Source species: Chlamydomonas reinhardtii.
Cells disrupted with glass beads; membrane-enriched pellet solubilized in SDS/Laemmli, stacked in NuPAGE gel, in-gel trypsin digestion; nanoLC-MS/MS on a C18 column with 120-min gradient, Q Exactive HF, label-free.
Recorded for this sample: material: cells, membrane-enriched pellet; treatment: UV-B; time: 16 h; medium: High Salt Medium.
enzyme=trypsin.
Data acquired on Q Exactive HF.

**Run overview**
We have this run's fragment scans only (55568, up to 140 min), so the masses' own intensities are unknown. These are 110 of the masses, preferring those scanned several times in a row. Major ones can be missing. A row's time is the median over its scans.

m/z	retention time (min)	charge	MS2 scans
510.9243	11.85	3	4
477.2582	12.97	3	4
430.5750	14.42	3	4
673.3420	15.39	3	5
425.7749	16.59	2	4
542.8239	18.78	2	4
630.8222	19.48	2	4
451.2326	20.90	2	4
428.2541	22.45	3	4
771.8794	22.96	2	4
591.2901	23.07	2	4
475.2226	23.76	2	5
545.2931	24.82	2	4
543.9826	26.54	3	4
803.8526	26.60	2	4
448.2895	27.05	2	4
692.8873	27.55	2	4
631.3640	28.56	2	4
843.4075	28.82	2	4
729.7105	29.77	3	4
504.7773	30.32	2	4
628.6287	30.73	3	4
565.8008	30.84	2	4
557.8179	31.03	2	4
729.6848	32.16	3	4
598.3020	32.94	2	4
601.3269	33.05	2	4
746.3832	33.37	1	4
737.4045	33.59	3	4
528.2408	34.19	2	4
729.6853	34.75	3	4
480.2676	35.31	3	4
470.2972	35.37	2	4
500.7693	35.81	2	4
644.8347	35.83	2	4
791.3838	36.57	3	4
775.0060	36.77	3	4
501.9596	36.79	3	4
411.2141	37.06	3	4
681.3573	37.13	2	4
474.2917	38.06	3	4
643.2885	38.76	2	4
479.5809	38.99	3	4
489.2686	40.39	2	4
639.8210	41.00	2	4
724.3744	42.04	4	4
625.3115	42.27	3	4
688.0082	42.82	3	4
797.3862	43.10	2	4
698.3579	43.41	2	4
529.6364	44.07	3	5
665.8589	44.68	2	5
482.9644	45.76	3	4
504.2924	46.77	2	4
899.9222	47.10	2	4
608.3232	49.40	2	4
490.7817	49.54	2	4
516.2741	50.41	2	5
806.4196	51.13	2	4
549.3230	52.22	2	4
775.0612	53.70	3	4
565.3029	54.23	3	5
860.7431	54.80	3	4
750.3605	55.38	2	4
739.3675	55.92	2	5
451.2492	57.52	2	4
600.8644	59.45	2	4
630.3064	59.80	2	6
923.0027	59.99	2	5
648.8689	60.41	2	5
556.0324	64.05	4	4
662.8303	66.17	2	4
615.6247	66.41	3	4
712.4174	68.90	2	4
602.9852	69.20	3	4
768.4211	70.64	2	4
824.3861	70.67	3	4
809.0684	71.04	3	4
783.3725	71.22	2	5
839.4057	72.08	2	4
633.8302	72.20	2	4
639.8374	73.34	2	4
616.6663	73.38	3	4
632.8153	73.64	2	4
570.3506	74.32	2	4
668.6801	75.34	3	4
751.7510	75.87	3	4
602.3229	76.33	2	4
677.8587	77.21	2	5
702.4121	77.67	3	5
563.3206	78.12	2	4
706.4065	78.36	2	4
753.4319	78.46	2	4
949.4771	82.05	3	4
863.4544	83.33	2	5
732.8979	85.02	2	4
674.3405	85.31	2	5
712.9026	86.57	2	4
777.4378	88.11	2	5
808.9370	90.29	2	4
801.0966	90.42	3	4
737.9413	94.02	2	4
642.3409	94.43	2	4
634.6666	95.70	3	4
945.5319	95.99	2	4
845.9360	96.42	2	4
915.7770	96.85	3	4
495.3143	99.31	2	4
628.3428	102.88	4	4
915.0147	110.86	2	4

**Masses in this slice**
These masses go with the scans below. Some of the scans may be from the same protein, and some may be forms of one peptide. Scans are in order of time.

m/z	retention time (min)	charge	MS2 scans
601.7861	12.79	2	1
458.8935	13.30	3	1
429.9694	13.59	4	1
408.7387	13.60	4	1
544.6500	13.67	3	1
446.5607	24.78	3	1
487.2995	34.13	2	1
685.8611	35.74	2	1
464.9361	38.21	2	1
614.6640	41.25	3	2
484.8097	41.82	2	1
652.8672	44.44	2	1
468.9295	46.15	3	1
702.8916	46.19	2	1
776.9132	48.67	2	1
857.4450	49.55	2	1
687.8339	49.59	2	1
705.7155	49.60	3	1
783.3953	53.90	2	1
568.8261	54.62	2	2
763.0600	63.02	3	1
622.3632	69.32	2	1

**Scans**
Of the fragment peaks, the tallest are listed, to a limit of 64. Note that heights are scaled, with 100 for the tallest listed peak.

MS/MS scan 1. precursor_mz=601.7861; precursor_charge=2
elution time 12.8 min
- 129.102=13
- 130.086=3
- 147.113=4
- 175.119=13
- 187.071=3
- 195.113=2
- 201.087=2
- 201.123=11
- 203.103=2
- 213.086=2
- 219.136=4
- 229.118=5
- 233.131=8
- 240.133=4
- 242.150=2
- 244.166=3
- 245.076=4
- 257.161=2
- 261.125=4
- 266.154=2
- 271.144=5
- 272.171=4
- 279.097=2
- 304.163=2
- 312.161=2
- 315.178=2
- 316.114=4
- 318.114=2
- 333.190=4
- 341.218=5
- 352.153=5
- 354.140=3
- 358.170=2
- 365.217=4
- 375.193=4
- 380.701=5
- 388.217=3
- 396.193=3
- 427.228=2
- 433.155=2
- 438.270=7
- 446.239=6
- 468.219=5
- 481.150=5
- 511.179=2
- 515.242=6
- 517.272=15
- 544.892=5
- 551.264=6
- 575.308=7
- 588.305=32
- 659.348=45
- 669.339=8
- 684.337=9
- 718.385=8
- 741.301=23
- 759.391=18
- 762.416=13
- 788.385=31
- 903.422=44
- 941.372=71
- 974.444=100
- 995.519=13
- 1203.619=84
Best hit: EVADEAAAAAER, 0.99
Assignments:
* 175.119 = y1
* 187.071 = int. AD
* 201.087 = int. EA
* 201.123 = a2
* 229.118 = b2
* 245.076 = int. DE
* 304.163 = y2
* 316.114 = int. ADE
* 358.170 = y3-NH3
* 375.193 = y3
* 446.239 = y4
* 517.272 = y5
* 588.305 = y6
* 659.348 = y7
* 788.385 = y8
* 903.422 = y9
* 974.444 = y10

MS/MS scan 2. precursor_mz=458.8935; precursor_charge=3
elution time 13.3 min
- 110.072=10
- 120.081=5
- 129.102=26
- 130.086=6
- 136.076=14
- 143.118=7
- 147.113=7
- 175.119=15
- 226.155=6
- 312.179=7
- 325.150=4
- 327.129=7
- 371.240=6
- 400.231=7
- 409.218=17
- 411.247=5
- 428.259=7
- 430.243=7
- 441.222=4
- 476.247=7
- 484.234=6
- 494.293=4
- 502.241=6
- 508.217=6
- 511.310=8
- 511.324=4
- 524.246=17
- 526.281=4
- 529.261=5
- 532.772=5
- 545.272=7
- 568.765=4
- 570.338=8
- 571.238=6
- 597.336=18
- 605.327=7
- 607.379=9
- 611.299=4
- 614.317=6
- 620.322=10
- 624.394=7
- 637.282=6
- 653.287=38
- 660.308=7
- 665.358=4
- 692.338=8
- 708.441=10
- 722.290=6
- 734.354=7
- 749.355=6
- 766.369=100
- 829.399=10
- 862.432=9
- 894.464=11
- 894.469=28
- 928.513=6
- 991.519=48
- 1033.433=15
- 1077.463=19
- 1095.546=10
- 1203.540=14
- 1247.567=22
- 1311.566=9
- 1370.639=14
Best hit: GPNDPKLEDAYR, 0.99
Assignments:
* 136.076 = Y immonium
* 175.119 = y1
* 226.155 = int. PK
* 327.129 = int. PND
* 409.218 = y3
* 524.246 = y4
* 545.272 = y9-NH3++
* 653.287 = y5
* 665.358 = int. PNDPKL
* 749.355 = y6-NH3
* 766.369 = y6
* 894.469 = y7
* 991.519 = y8

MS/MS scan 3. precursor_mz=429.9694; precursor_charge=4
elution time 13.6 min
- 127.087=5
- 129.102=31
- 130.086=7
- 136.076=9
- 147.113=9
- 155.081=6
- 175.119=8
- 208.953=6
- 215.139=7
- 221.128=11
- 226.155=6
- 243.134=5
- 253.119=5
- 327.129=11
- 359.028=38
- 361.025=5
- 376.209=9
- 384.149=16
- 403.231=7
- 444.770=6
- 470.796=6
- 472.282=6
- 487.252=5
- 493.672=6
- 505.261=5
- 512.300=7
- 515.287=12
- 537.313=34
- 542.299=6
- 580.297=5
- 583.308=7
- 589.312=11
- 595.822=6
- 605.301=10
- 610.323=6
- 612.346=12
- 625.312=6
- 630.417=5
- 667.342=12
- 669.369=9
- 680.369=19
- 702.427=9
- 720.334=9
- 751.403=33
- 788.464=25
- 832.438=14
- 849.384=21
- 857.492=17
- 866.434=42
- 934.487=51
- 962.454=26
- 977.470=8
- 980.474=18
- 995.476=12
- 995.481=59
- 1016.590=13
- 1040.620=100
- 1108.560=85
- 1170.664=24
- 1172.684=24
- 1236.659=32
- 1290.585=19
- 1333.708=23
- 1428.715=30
Relative to scan 2, this peptide measures about 342.19 Da heavier. Shifted by that mass: that scan's y3 to 751.403 (y6 here), y4 to 866.434 (y7 here), y5 to 995.481 (y8 here), y6 to 1108.560 (y9 here), y7 to 1236.659 (y10 here).
Best hit: GPNDPKLEDAYRVDK, 0.99
Assignments:
* 127.087 = a2
* 129.102 = y1-H2O
* 130.086 = y1-NH3
* 136.076 = Y immonium
* 147.113 = y1
* 155.081 = b2
* 327.129 = int. PND
* 376.209 = y6++
* 384.149 = b4
* 583.308 = int. PKLED
* 610.323 = y10-NH3++
* 680.369 = y5
* 751.403 = y6
* 866.434 = y7
* 977.470 = y8-H2O
* 995.481 = y8
* 1108.560 = y9
* 1236.659 = y10
* 1333.708 = y11

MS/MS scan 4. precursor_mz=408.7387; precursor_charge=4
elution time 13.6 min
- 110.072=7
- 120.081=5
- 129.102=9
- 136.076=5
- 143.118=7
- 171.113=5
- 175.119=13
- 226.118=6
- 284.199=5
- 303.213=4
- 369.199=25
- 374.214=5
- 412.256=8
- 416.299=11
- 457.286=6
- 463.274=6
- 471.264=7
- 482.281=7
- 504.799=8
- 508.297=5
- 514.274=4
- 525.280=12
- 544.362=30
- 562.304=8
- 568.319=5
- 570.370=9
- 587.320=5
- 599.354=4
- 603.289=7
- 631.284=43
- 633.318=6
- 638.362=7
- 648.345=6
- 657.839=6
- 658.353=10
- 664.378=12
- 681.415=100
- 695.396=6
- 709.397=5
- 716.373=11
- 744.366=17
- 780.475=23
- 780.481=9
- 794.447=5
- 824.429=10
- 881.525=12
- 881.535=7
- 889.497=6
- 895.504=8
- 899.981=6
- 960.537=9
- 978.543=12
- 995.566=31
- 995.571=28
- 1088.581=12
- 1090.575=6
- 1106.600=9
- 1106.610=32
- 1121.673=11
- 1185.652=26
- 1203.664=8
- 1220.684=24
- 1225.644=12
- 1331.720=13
Best hit: LGLQPQNTVHQLKR, 0.99
Assignments:
* 110.072 = H immonium
* 143.118 = a2
* 171.113 = b2
* 175.119 = y1
* 226.118 = int. QP
* 284.199 = b3
* 303.213 = y2
* 412.256 = b4
* 416.299 = y3
* 544.362 = y4
* 664.378 = y5-NH3
* 681.415 = y5
* 780.481 = y6
* 881.535 = y7
* 978.543 = y8-NH3
* 995.571 = y8
* 1088.581 = b10
* 1106.610 = y9-NH3
* 1203.664 = y10-NH3
* 1220.684 = y10
* 1331.720 = y11-NH3

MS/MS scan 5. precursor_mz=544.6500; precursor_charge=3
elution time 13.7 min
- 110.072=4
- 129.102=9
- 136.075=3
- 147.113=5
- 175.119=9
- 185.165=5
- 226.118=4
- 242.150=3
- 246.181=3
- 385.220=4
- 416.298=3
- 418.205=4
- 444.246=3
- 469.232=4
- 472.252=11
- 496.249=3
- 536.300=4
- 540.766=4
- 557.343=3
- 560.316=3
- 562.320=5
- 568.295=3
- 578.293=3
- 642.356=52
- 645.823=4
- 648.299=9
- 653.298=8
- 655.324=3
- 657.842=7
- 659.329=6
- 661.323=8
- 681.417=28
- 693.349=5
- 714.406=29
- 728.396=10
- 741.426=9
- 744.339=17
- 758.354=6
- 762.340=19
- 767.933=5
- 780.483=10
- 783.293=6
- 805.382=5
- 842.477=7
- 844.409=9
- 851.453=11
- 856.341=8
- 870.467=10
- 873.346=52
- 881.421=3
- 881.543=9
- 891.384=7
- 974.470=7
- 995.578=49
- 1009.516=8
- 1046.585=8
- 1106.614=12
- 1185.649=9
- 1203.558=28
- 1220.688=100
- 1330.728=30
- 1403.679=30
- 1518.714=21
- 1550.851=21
Same neutral mass as scan 4, in a different charge state and at about the same time. Recurring here: that scan's y1, y3, y5, y6, y8 and y10.
Best hit: LGLQPQNTVHQLKR, 0.99
Assignments:
* 110.072 = H immonium
* 175.119 = y1
* 416.298 = y3
* 562.320 = y9++
* 681.417 = y5
* 780.483 = y6
* 995.578 = y8
* 1106.614 = y9-NH3
* 1220.688 = y10
* 1330.728 = y11-H2O

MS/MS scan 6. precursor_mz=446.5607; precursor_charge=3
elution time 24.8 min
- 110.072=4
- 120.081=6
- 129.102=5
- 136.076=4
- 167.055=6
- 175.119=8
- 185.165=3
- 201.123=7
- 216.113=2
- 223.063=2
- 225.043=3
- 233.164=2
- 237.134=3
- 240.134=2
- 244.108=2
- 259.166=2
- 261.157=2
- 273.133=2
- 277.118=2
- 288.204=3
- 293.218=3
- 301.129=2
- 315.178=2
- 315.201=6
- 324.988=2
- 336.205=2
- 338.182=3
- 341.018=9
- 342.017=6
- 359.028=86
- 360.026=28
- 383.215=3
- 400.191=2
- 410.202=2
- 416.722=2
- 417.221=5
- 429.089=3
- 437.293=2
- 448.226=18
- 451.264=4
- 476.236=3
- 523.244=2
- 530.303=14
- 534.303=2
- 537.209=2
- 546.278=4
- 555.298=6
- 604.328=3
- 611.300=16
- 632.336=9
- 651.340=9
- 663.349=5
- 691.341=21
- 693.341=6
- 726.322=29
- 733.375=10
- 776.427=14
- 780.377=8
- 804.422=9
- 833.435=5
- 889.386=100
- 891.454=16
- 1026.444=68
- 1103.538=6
Best hit: IVVHYDC(+57.02)LYR, 0.99
Assignments:
* 110.072 = H immonium
* 136.076 = Y immonium
* 175.119 = y1
* 185.165 = a2
* 336.205 = int. VVH
* 338.182 = y2
* 451.264 = y3
* 611.300 = y4
* 726.322 = y5
* 889.386 = y6
* 1026.444 = y7

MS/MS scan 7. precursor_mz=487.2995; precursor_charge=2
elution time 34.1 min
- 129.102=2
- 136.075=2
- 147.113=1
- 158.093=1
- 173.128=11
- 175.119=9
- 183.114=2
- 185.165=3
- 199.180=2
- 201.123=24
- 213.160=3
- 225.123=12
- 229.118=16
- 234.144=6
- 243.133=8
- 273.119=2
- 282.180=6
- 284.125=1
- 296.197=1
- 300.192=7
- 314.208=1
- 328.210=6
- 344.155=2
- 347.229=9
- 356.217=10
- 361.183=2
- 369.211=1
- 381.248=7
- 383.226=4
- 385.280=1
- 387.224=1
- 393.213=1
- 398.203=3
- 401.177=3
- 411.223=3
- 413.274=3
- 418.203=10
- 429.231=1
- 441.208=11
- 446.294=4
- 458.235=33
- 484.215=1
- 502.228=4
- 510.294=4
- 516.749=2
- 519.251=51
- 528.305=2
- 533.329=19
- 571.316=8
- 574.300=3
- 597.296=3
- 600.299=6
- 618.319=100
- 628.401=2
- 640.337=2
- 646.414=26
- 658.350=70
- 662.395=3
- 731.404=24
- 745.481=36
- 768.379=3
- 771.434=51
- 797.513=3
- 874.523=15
Best hit: VEVLSVISK, 0.99
Assignments:
* 129.102 = y1-H2O
* 147.113 = y1
* 201.123 = a2
* 229.118 = b2
* 234.144 = y2
* 300.192 = a3
* 347.229 = y3
* 387.224 = int. SVIS
* 413.274 = int. LSVI
* 429.231 = int. EVLS
* 446.294 = y4
* 510.294 = b5-H2O
* 528.305 = b5
* 533.329 = y5
* 628.401 = y6-H2O
* 646.414 = y6
* 745.481 = y7
* 874.523 = y8

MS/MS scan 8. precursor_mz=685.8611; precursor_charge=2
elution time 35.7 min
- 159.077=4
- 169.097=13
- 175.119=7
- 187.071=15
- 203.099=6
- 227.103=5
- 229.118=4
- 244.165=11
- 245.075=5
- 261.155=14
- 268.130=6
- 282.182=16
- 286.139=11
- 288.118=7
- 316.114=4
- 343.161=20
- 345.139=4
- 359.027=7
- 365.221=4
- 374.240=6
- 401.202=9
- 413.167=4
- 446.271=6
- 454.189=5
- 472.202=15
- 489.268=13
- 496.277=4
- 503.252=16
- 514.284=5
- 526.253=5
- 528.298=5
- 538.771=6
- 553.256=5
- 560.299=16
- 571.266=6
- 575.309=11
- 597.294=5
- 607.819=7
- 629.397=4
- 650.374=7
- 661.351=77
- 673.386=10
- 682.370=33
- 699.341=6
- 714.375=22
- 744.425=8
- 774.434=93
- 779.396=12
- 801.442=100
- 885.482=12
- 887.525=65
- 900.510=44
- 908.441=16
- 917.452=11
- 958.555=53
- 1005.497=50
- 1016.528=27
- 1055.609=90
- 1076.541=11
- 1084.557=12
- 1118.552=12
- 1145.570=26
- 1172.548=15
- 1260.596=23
Best hit: ADEPALLTADINK, 0.99
Assignments:
* 159.077 = a2
* 169.097 = int. PA
* 187.071 = b2
* 227.103 = int. EP
* 229.118 = int. DI
* 245.075 = int. DE
* 261.155 = y2
* 282.182 = int. PAL
* 288.118 = a3
* 316.114 = b3
* 343.161 = int. DIN
* 374.240 = y3
* 401.202 = int. LTAD
* 413.167 = b4
* 489.268 = y4
* 560.299 = y5
* 661.351 = y6
* 774.434 = y7
* 887.525 = y8
* 958.555 = y9
* 1055.609 = y10

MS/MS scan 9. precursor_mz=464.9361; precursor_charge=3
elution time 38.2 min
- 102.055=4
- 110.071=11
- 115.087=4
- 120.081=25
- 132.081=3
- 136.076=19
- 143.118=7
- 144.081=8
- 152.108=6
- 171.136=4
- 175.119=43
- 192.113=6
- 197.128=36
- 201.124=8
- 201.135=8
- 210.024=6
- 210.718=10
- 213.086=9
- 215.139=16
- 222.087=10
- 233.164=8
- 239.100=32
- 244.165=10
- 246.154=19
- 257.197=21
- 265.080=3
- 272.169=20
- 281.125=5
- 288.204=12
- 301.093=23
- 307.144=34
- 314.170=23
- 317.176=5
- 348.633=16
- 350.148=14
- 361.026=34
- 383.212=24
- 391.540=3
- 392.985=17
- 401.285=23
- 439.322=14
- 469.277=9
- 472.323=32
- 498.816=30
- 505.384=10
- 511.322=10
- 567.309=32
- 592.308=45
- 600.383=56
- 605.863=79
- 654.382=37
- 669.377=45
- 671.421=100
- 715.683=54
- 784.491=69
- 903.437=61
Best hit: ELQTHLAQALLR, 0.99
Assignments:
* 102.055 = a1
* 110.071 = H immonium
* 175.119 = y1
* 215.139 = a2
* 288.204 = y2
* 401.285 = y3
* 472.323 = y4
* 600.383 = y5
* 654.382 = y6-NH3
* 671.421 = y6
* 784.491 = y7

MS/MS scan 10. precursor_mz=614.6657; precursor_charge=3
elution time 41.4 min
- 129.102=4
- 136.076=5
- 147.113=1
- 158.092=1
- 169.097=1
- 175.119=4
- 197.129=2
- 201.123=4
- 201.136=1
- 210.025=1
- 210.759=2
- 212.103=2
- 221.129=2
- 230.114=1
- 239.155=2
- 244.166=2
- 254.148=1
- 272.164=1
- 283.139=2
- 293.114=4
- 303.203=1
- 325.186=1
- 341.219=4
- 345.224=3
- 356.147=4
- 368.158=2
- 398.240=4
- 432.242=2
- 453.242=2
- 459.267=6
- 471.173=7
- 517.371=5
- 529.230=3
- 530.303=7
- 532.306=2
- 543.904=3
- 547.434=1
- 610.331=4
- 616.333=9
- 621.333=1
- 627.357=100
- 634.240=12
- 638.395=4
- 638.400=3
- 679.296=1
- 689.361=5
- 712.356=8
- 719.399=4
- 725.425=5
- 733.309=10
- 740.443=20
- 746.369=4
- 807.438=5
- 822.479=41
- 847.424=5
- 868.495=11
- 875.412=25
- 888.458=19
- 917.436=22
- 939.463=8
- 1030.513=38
Best hit: KIPEEDYVQLPANGLR, 0.99
Assignments:
* 136.076 = Y immonium
* 158.092 = y1-NH3
* 169.097 = int. PA
* 175.119 = y1
* 283.139 = int. PAN
* 341.219 = int. VQL
* 345.224 = y3
* 356.147 = int. PEE
* 459.267 = y4
* 471.173 = int. PEED
* 530.303 = y5
* 610.331 = y6-NH3
* 627.357 = y6
* 634.240 = int. PEEDY
* 712.356 = b6
* 733.309 = int. PEEDYV
* 740.443 = y7
* 847.424 = a7
* 868.495 = y8
* 875.412 = b7

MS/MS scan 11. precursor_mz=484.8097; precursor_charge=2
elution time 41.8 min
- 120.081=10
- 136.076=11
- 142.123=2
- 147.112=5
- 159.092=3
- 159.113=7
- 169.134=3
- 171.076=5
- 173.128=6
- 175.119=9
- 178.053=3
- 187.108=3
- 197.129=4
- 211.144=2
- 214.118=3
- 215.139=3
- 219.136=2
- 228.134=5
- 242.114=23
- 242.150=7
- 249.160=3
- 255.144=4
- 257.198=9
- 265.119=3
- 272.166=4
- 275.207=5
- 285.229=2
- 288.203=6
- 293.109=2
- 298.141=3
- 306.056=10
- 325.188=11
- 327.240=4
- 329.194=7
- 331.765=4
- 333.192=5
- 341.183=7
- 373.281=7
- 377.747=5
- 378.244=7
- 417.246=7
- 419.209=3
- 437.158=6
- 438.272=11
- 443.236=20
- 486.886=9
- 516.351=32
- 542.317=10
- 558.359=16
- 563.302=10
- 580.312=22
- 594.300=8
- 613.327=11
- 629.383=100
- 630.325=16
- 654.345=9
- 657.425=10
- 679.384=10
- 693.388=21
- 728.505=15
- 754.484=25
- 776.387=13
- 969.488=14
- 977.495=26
Best hit: ITPVQLLGK, 0.90
Assignments:
* 147.112 = y1
* 187.108 = y2-NH3
* 197.129 = b2-H2O
* 215.139 = b2
* 377.747 = y7++
* 558.359 = y5
* 657.425 = y6
* 754.484 = y7

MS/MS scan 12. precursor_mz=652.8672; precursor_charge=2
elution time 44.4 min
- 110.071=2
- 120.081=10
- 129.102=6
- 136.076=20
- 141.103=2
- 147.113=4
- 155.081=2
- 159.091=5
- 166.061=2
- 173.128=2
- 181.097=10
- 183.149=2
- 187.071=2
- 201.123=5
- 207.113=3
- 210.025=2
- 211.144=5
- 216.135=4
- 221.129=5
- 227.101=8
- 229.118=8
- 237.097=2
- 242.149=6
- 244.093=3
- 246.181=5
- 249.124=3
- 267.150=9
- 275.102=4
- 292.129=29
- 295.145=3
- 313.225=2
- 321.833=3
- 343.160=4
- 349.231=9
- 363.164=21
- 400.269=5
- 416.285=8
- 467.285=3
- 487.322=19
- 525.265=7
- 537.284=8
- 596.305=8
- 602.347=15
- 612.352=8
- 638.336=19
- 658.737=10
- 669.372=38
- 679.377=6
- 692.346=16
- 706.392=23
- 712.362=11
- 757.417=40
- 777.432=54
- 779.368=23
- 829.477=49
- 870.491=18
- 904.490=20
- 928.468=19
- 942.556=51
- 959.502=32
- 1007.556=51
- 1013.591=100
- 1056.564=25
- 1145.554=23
Best hit: YQALGGLDAGLVK, 0.99
Assignments:
* 129.102 = y1-H2O
* 136.076 = Y immonium
* 147.113 = y1
* 242.149 = int. ALG
* 244.093 = int. DAG
* 246.181 = y2
* 275.102 = b2-NH3
* 292.129 = b2
* 343.160 = int. GGLD
* 363.164 = b3
* 416.285 = y4
* 487.322 = y5
* 602.347 = y6
* 829.477 = y9
* 942.556 = y10
* 1013.591 = y11

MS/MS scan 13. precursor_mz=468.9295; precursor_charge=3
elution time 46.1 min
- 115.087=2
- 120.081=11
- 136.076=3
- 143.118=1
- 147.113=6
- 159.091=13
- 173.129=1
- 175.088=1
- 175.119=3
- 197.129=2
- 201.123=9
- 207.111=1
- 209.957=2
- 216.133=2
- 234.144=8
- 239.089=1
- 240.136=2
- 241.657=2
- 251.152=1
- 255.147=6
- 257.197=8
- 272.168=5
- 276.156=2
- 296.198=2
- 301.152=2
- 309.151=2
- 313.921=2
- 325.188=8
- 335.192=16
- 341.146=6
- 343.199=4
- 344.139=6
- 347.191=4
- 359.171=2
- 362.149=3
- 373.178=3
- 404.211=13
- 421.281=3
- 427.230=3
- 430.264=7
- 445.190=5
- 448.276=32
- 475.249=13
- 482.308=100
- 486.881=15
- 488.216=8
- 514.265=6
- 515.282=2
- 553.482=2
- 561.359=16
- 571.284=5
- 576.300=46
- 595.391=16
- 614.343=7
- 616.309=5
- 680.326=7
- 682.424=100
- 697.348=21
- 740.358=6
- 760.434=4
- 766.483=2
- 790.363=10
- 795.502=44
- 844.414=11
Best hit: DLKPENFLLTSK, 0.99
Assignments:
* 120.081 = F immonium
* 147.113 = y1
* 201.123 = a2
* 216.133 = y2-H2O
* 234.144 = y2
* 335.192 = y3
* 341.146 = int. PEN
* 430.264 = y4-H2O
* 448.276 = y4
* 488.216 = int. PENF
* 561.359 = y5
* 680.326 = b6-NH3
* 697.348 = b6
* 844.414 = b7
Probably mixed in: AALSLPLPR (2+), giving y1 175.119, b4 343.199, y4 482.308, y5 595.391, y6 682.424, y7 795.502

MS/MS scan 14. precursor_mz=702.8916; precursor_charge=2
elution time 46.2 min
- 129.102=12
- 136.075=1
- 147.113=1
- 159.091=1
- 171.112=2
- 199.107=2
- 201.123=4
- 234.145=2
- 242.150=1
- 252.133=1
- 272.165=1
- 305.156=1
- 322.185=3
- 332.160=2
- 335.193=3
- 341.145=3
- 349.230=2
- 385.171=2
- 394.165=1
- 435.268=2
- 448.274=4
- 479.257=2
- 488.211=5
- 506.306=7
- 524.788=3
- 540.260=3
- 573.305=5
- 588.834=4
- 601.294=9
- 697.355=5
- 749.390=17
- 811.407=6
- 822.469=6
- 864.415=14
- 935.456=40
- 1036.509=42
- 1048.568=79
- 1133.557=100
The same neutral mass as scan 13, at another charge and at about the same time. Recurring here: that scan's b6, y1, y2, y3 and y4.
Best hit: DLKPENFLLTSK, 0.99
Assignments:
* 129.102 = y1-H2O
* 147.113 = y1
* 201.123 = a2
* 234.145 = y2
* 335.193 = y3
* 341.145 = int. PEN
* 448.274 = y4
* 479.257 = b8++
* 488.211 = int. PENF
* 524.788 = y9++
* 588.834 = y10++
* 601.294 = int. PENFL
* 697.355 = b6
* 822.469 = y7
* 1048.568 = y9
Probably mixed in: VGIPTADQDAIFR (2+), giving y2 322.185, y3 435.268, y4 506.306, y6 749.390, y7 864.415, y8 935.456, y9 1036.509, y10 1133.557

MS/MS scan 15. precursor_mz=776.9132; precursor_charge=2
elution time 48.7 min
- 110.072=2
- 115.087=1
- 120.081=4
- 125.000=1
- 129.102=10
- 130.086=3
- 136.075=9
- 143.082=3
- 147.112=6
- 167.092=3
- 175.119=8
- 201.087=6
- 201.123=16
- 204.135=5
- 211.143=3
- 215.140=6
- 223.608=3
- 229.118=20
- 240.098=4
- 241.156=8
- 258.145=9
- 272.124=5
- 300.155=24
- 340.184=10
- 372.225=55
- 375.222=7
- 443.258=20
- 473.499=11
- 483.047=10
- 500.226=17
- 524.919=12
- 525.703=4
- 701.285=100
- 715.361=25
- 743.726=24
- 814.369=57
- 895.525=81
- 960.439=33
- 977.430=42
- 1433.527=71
Best hit: DLAAEASPLELAPAGK, 0.99
Assignments:
* 129.102 = y1-H2O
* 130.086 = y1-NH3
* 147.112 = y1
* 201.123 = a2
* 204.135 = y2
* 229.118 = b2
* 258.145 = y3-NH3
* 272.124 = int. AAE
* 300.155 = b3
* 340.184 = int. PLE
* 372.225 = y4
* 443.258 = y5
* 500.226 = b5
* 895.525 = y9

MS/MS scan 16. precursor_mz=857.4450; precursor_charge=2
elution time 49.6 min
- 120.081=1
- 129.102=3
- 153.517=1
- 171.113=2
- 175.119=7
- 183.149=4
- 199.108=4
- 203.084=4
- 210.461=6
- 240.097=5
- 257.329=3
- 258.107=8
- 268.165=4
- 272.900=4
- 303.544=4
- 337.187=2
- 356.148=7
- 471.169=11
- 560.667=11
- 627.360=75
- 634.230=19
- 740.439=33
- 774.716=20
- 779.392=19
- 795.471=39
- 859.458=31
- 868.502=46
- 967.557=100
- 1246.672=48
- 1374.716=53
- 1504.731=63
Compared with scan 10, this peptide measures about 128.10 Da lighter. Recurring here: scan 10's y1, y6, y7 and y8.
Best hit: IPEEDYVQLPANGLR, 0.90
Assignments:
* 171.113 = int. GL
* 175.119 = y1
* 183.149 = a2
* 356.148 = int. PEE
* 471.169 = int. PEED
* 627.360 = y6
* 740.439 = y7
* 868.502 = y8
* 967.557 = y9
* 1374.716 = y12

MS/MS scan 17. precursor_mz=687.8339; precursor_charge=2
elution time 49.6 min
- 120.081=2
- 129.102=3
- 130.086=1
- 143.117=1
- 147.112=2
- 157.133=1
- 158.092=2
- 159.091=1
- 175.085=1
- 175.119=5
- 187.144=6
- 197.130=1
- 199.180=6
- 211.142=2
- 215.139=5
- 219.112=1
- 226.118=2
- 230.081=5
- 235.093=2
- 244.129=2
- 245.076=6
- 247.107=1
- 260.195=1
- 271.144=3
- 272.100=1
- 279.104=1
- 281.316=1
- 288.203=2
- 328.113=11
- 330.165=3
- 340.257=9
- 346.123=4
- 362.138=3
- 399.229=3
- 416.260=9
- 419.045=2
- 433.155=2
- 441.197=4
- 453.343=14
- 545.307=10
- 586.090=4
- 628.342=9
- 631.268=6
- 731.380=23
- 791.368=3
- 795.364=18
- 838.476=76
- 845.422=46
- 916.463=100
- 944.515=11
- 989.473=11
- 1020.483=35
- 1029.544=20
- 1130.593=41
Best hit: DETLANWEQLR, 0.99
Assignments:
* 158.092 = y1-NH3
* 159.091 = W immonium
* 175.119 = y1
* 187.144 = int. TL-CO
* 197.130 = int. TL-H2O
* 215.139 = int. TL
* 245.076 = b2
* 288.203 = y2
* 328.113 = b3-H2O
* 346.123 = b3
* 399.229 = y3-NH3
* 416.260 = y3
* 441.197 = b4-H2O
* 545.307 = y4
* 731.380 = y5
* 845.422 = y6
* 916.463 = y7
* 1029.544 = y8
* 1130.593 = y9

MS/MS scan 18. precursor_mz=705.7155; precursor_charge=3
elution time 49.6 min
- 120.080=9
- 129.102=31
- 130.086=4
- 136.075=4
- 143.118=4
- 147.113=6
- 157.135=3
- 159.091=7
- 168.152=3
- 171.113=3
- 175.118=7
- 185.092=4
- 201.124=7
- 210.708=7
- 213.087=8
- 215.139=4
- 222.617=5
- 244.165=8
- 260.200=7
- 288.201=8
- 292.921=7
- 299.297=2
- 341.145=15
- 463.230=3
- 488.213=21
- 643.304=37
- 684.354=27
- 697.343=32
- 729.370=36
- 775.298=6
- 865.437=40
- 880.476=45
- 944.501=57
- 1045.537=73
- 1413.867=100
Compared with scan 14, the neutral mass is about 710.36 Da heavier. The peaks in common include that scan's b6 and y1. Shifted by that mass: scan 14's y2 to 944.501 (y9 here), y3 to 1045.537 (y10 here).
Best hit: DLKPENFLLTSKGPEGELK, 0.90
Assignments:
* 120.080 = F immonium
* 129.102 = y1-H2O
* 130.086 = y1-NH3
* 147.113 = y1
* 201.124 = a2
* 260.200 = y2
* 341.145 = int. PEN
* 488.213 = int. PENF
* 697.343 = b6
* 729.370 = y7
* 944.501 = y9
* 1045.537 = y10

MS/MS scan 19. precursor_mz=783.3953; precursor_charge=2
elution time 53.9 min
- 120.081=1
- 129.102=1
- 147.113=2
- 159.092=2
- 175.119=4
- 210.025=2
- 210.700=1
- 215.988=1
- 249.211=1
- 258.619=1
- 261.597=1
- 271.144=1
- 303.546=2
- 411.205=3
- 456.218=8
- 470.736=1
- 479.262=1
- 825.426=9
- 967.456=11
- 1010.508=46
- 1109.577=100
Best hit: GANNVVGGMSFATLAR selected as M+1, 0.60
Assignments:
* 120.081 = F immonium
* 175.119 = y1
* 456.218 = b5
* 1010.508 = y10
* 1109.577 = y11

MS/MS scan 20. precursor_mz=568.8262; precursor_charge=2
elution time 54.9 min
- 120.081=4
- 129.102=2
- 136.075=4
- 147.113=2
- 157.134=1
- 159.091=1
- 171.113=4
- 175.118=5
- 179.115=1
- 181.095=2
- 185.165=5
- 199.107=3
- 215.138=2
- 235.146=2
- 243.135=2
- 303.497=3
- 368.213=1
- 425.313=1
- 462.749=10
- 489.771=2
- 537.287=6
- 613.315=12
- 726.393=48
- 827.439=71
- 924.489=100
Best hit: VLPTLQFYR, 0.99
Assignments:
* 120.081 = F immonium
* 136.075 = Y immonium
* 171.113 = int. PT-CO
* 175.118 = y1
* 181.095 = int. PT-H2O
* 185.165 = a2
* 199.107 = int. PT
* 215.138 = int. TL
* 462.749 = y7++
* 726.393 = y5
* 827.439 = y6
* 924.489 = y7

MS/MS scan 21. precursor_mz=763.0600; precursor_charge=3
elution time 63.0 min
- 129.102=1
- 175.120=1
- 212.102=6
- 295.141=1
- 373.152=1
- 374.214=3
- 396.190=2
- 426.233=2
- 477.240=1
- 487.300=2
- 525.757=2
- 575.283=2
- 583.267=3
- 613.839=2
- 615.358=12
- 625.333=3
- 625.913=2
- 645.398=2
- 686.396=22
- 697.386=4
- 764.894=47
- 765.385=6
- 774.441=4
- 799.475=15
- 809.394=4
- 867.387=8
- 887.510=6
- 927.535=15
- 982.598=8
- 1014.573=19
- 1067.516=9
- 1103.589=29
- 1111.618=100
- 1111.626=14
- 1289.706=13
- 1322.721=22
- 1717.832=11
Best hit: (-17.03)-QIDKDGSGTISVSELEQELKK, 0.90
Assignments:
* 129.102 = y1-H2O
* 583.267 = b5
* 645.398 = y5
* 774.441 = y6
* 867.387 = b9-H2O
* 887.510 = y7
* 1067.516 = b11-H2O
* 1103.589 = y9
* 1289.706 = y11

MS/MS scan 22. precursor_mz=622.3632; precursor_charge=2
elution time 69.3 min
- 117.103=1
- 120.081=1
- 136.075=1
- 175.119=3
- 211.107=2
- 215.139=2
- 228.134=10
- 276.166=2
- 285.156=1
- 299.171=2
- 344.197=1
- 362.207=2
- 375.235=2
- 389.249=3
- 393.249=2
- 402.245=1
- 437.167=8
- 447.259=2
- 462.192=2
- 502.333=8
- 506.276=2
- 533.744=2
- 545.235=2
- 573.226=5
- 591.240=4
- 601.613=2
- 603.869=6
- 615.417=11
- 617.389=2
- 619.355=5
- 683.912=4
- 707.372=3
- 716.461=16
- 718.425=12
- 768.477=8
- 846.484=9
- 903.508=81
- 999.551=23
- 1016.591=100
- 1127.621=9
Best hit: VQIGQVLMSIR, 0.99
Assignments:
* 175.119 = y1
* 211.107 = b2-NH3
* 228.134 = b2
* 285.156 = int. GQV
* 299.171 = int. QIG
* 375.235 = y3
* 506.276 = y4
* 619.355 = y5
* 718.425 = y6
* 846.484 = y7
* 903.508 = y8
* 1016.591 = y9
* 1127.621 = y10-NH3

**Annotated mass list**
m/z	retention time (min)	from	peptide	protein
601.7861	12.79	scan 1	EVADEAAAAAER	Mitochondrial carrier protein (A0A2K3DZJ4)
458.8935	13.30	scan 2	GPNDPKLEDAYR	CrCDPK1
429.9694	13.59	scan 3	GPNDPKLEDAYRVDK	CrCDPK1
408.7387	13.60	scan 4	LGLQPQNTVHQLKR	Uncharacterized protein (A0A2K3CVB0)
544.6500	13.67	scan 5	LGLQPQNTVHQLKR	Uncharacterized protein (A0A2K3CVB0)
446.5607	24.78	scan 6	IVVHYDC(+57.02)LYR	peptidylprolyl isomerase (A0A2K3DCA6)
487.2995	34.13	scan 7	VEVLSVISK	peptidylprolyl isomerase (A0A2K3DCA6)
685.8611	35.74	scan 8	ADEPALLTADINK	Uncharacterized protein (A0A2K3CVB0)
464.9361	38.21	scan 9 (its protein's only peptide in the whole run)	ELQTHLAQALLR	Uncharacterized protein (A0A2K3D4Y8) (rests on one peptide)
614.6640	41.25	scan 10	KIPEEDYVQLPANGLR	peptidylprolyl isomerase (A0A2K3DCA6)
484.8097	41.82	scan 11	ITPVQLLGK	Suppressor of forked domain-containing protein (A0A2K3D2X4)
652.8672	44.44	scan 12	YQALGGLDAGLVK	Uncharacterized protein (A0A2K3CV95)
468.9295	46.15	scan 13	DLKPENFLLTSK	CrCDPK1
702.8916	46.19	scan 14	DLKPENFLLTSK	CrCDPK1
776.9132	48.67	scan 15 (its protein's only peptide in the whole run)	DLAAEASPLELAPAGK	Uncharacterized protein (A0A2K3DGW6) (rests on one peptide)
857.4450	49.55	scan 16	IPEEDYVQLPANGLR	peptidylprolyl isomerase (A0A2K3DCA6)
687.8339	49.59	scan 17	DETLANWEQLR	RB38
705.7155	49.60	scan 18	DLKPENFLLTSKGPEGELK	CrCDPK1
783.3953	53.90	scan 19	GANNVVGGMSFATLAR selected as M+1 (uncertain)	Uncharacterized protein (A0A2K3CV95), if the peptide is right
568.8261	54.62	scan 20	VLPTLQFYR	Thioredoxin domain-containing protein (A0A2K3CY77)
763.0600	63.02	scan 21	(-17.03)-QIDKDGSGTISVSELEQELKK	CrCDPK1
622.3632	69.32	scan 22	VQIGQVLMSIR	Uncharacterized protein (A8IZK3)

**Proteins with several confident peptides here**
- Scans 2, 3, 13, 14, 18 and 21: 5 peptides of Calcium-dependent protein kinase (CrCDPK1, A8IHF4). These scans cover residues 17-31, 151-169 and 411-431 of its 484 residues.
- Scans 4, 5 and 8: 2 peptides of Uncharacterized protein (CHLRE_16g677000v5, A0A2K3CVB0). These scans cover residues 30-43 and 699-711 of its 774 residues.
- Scans 6, 7, 10 and 16: 4 peptides of peptidylprolyl isomerase (CHLRE_10g466850v5, A0A2K3DCA6). These scans cover residues 19-34, 52-61 and 162-170 of its 170 residues.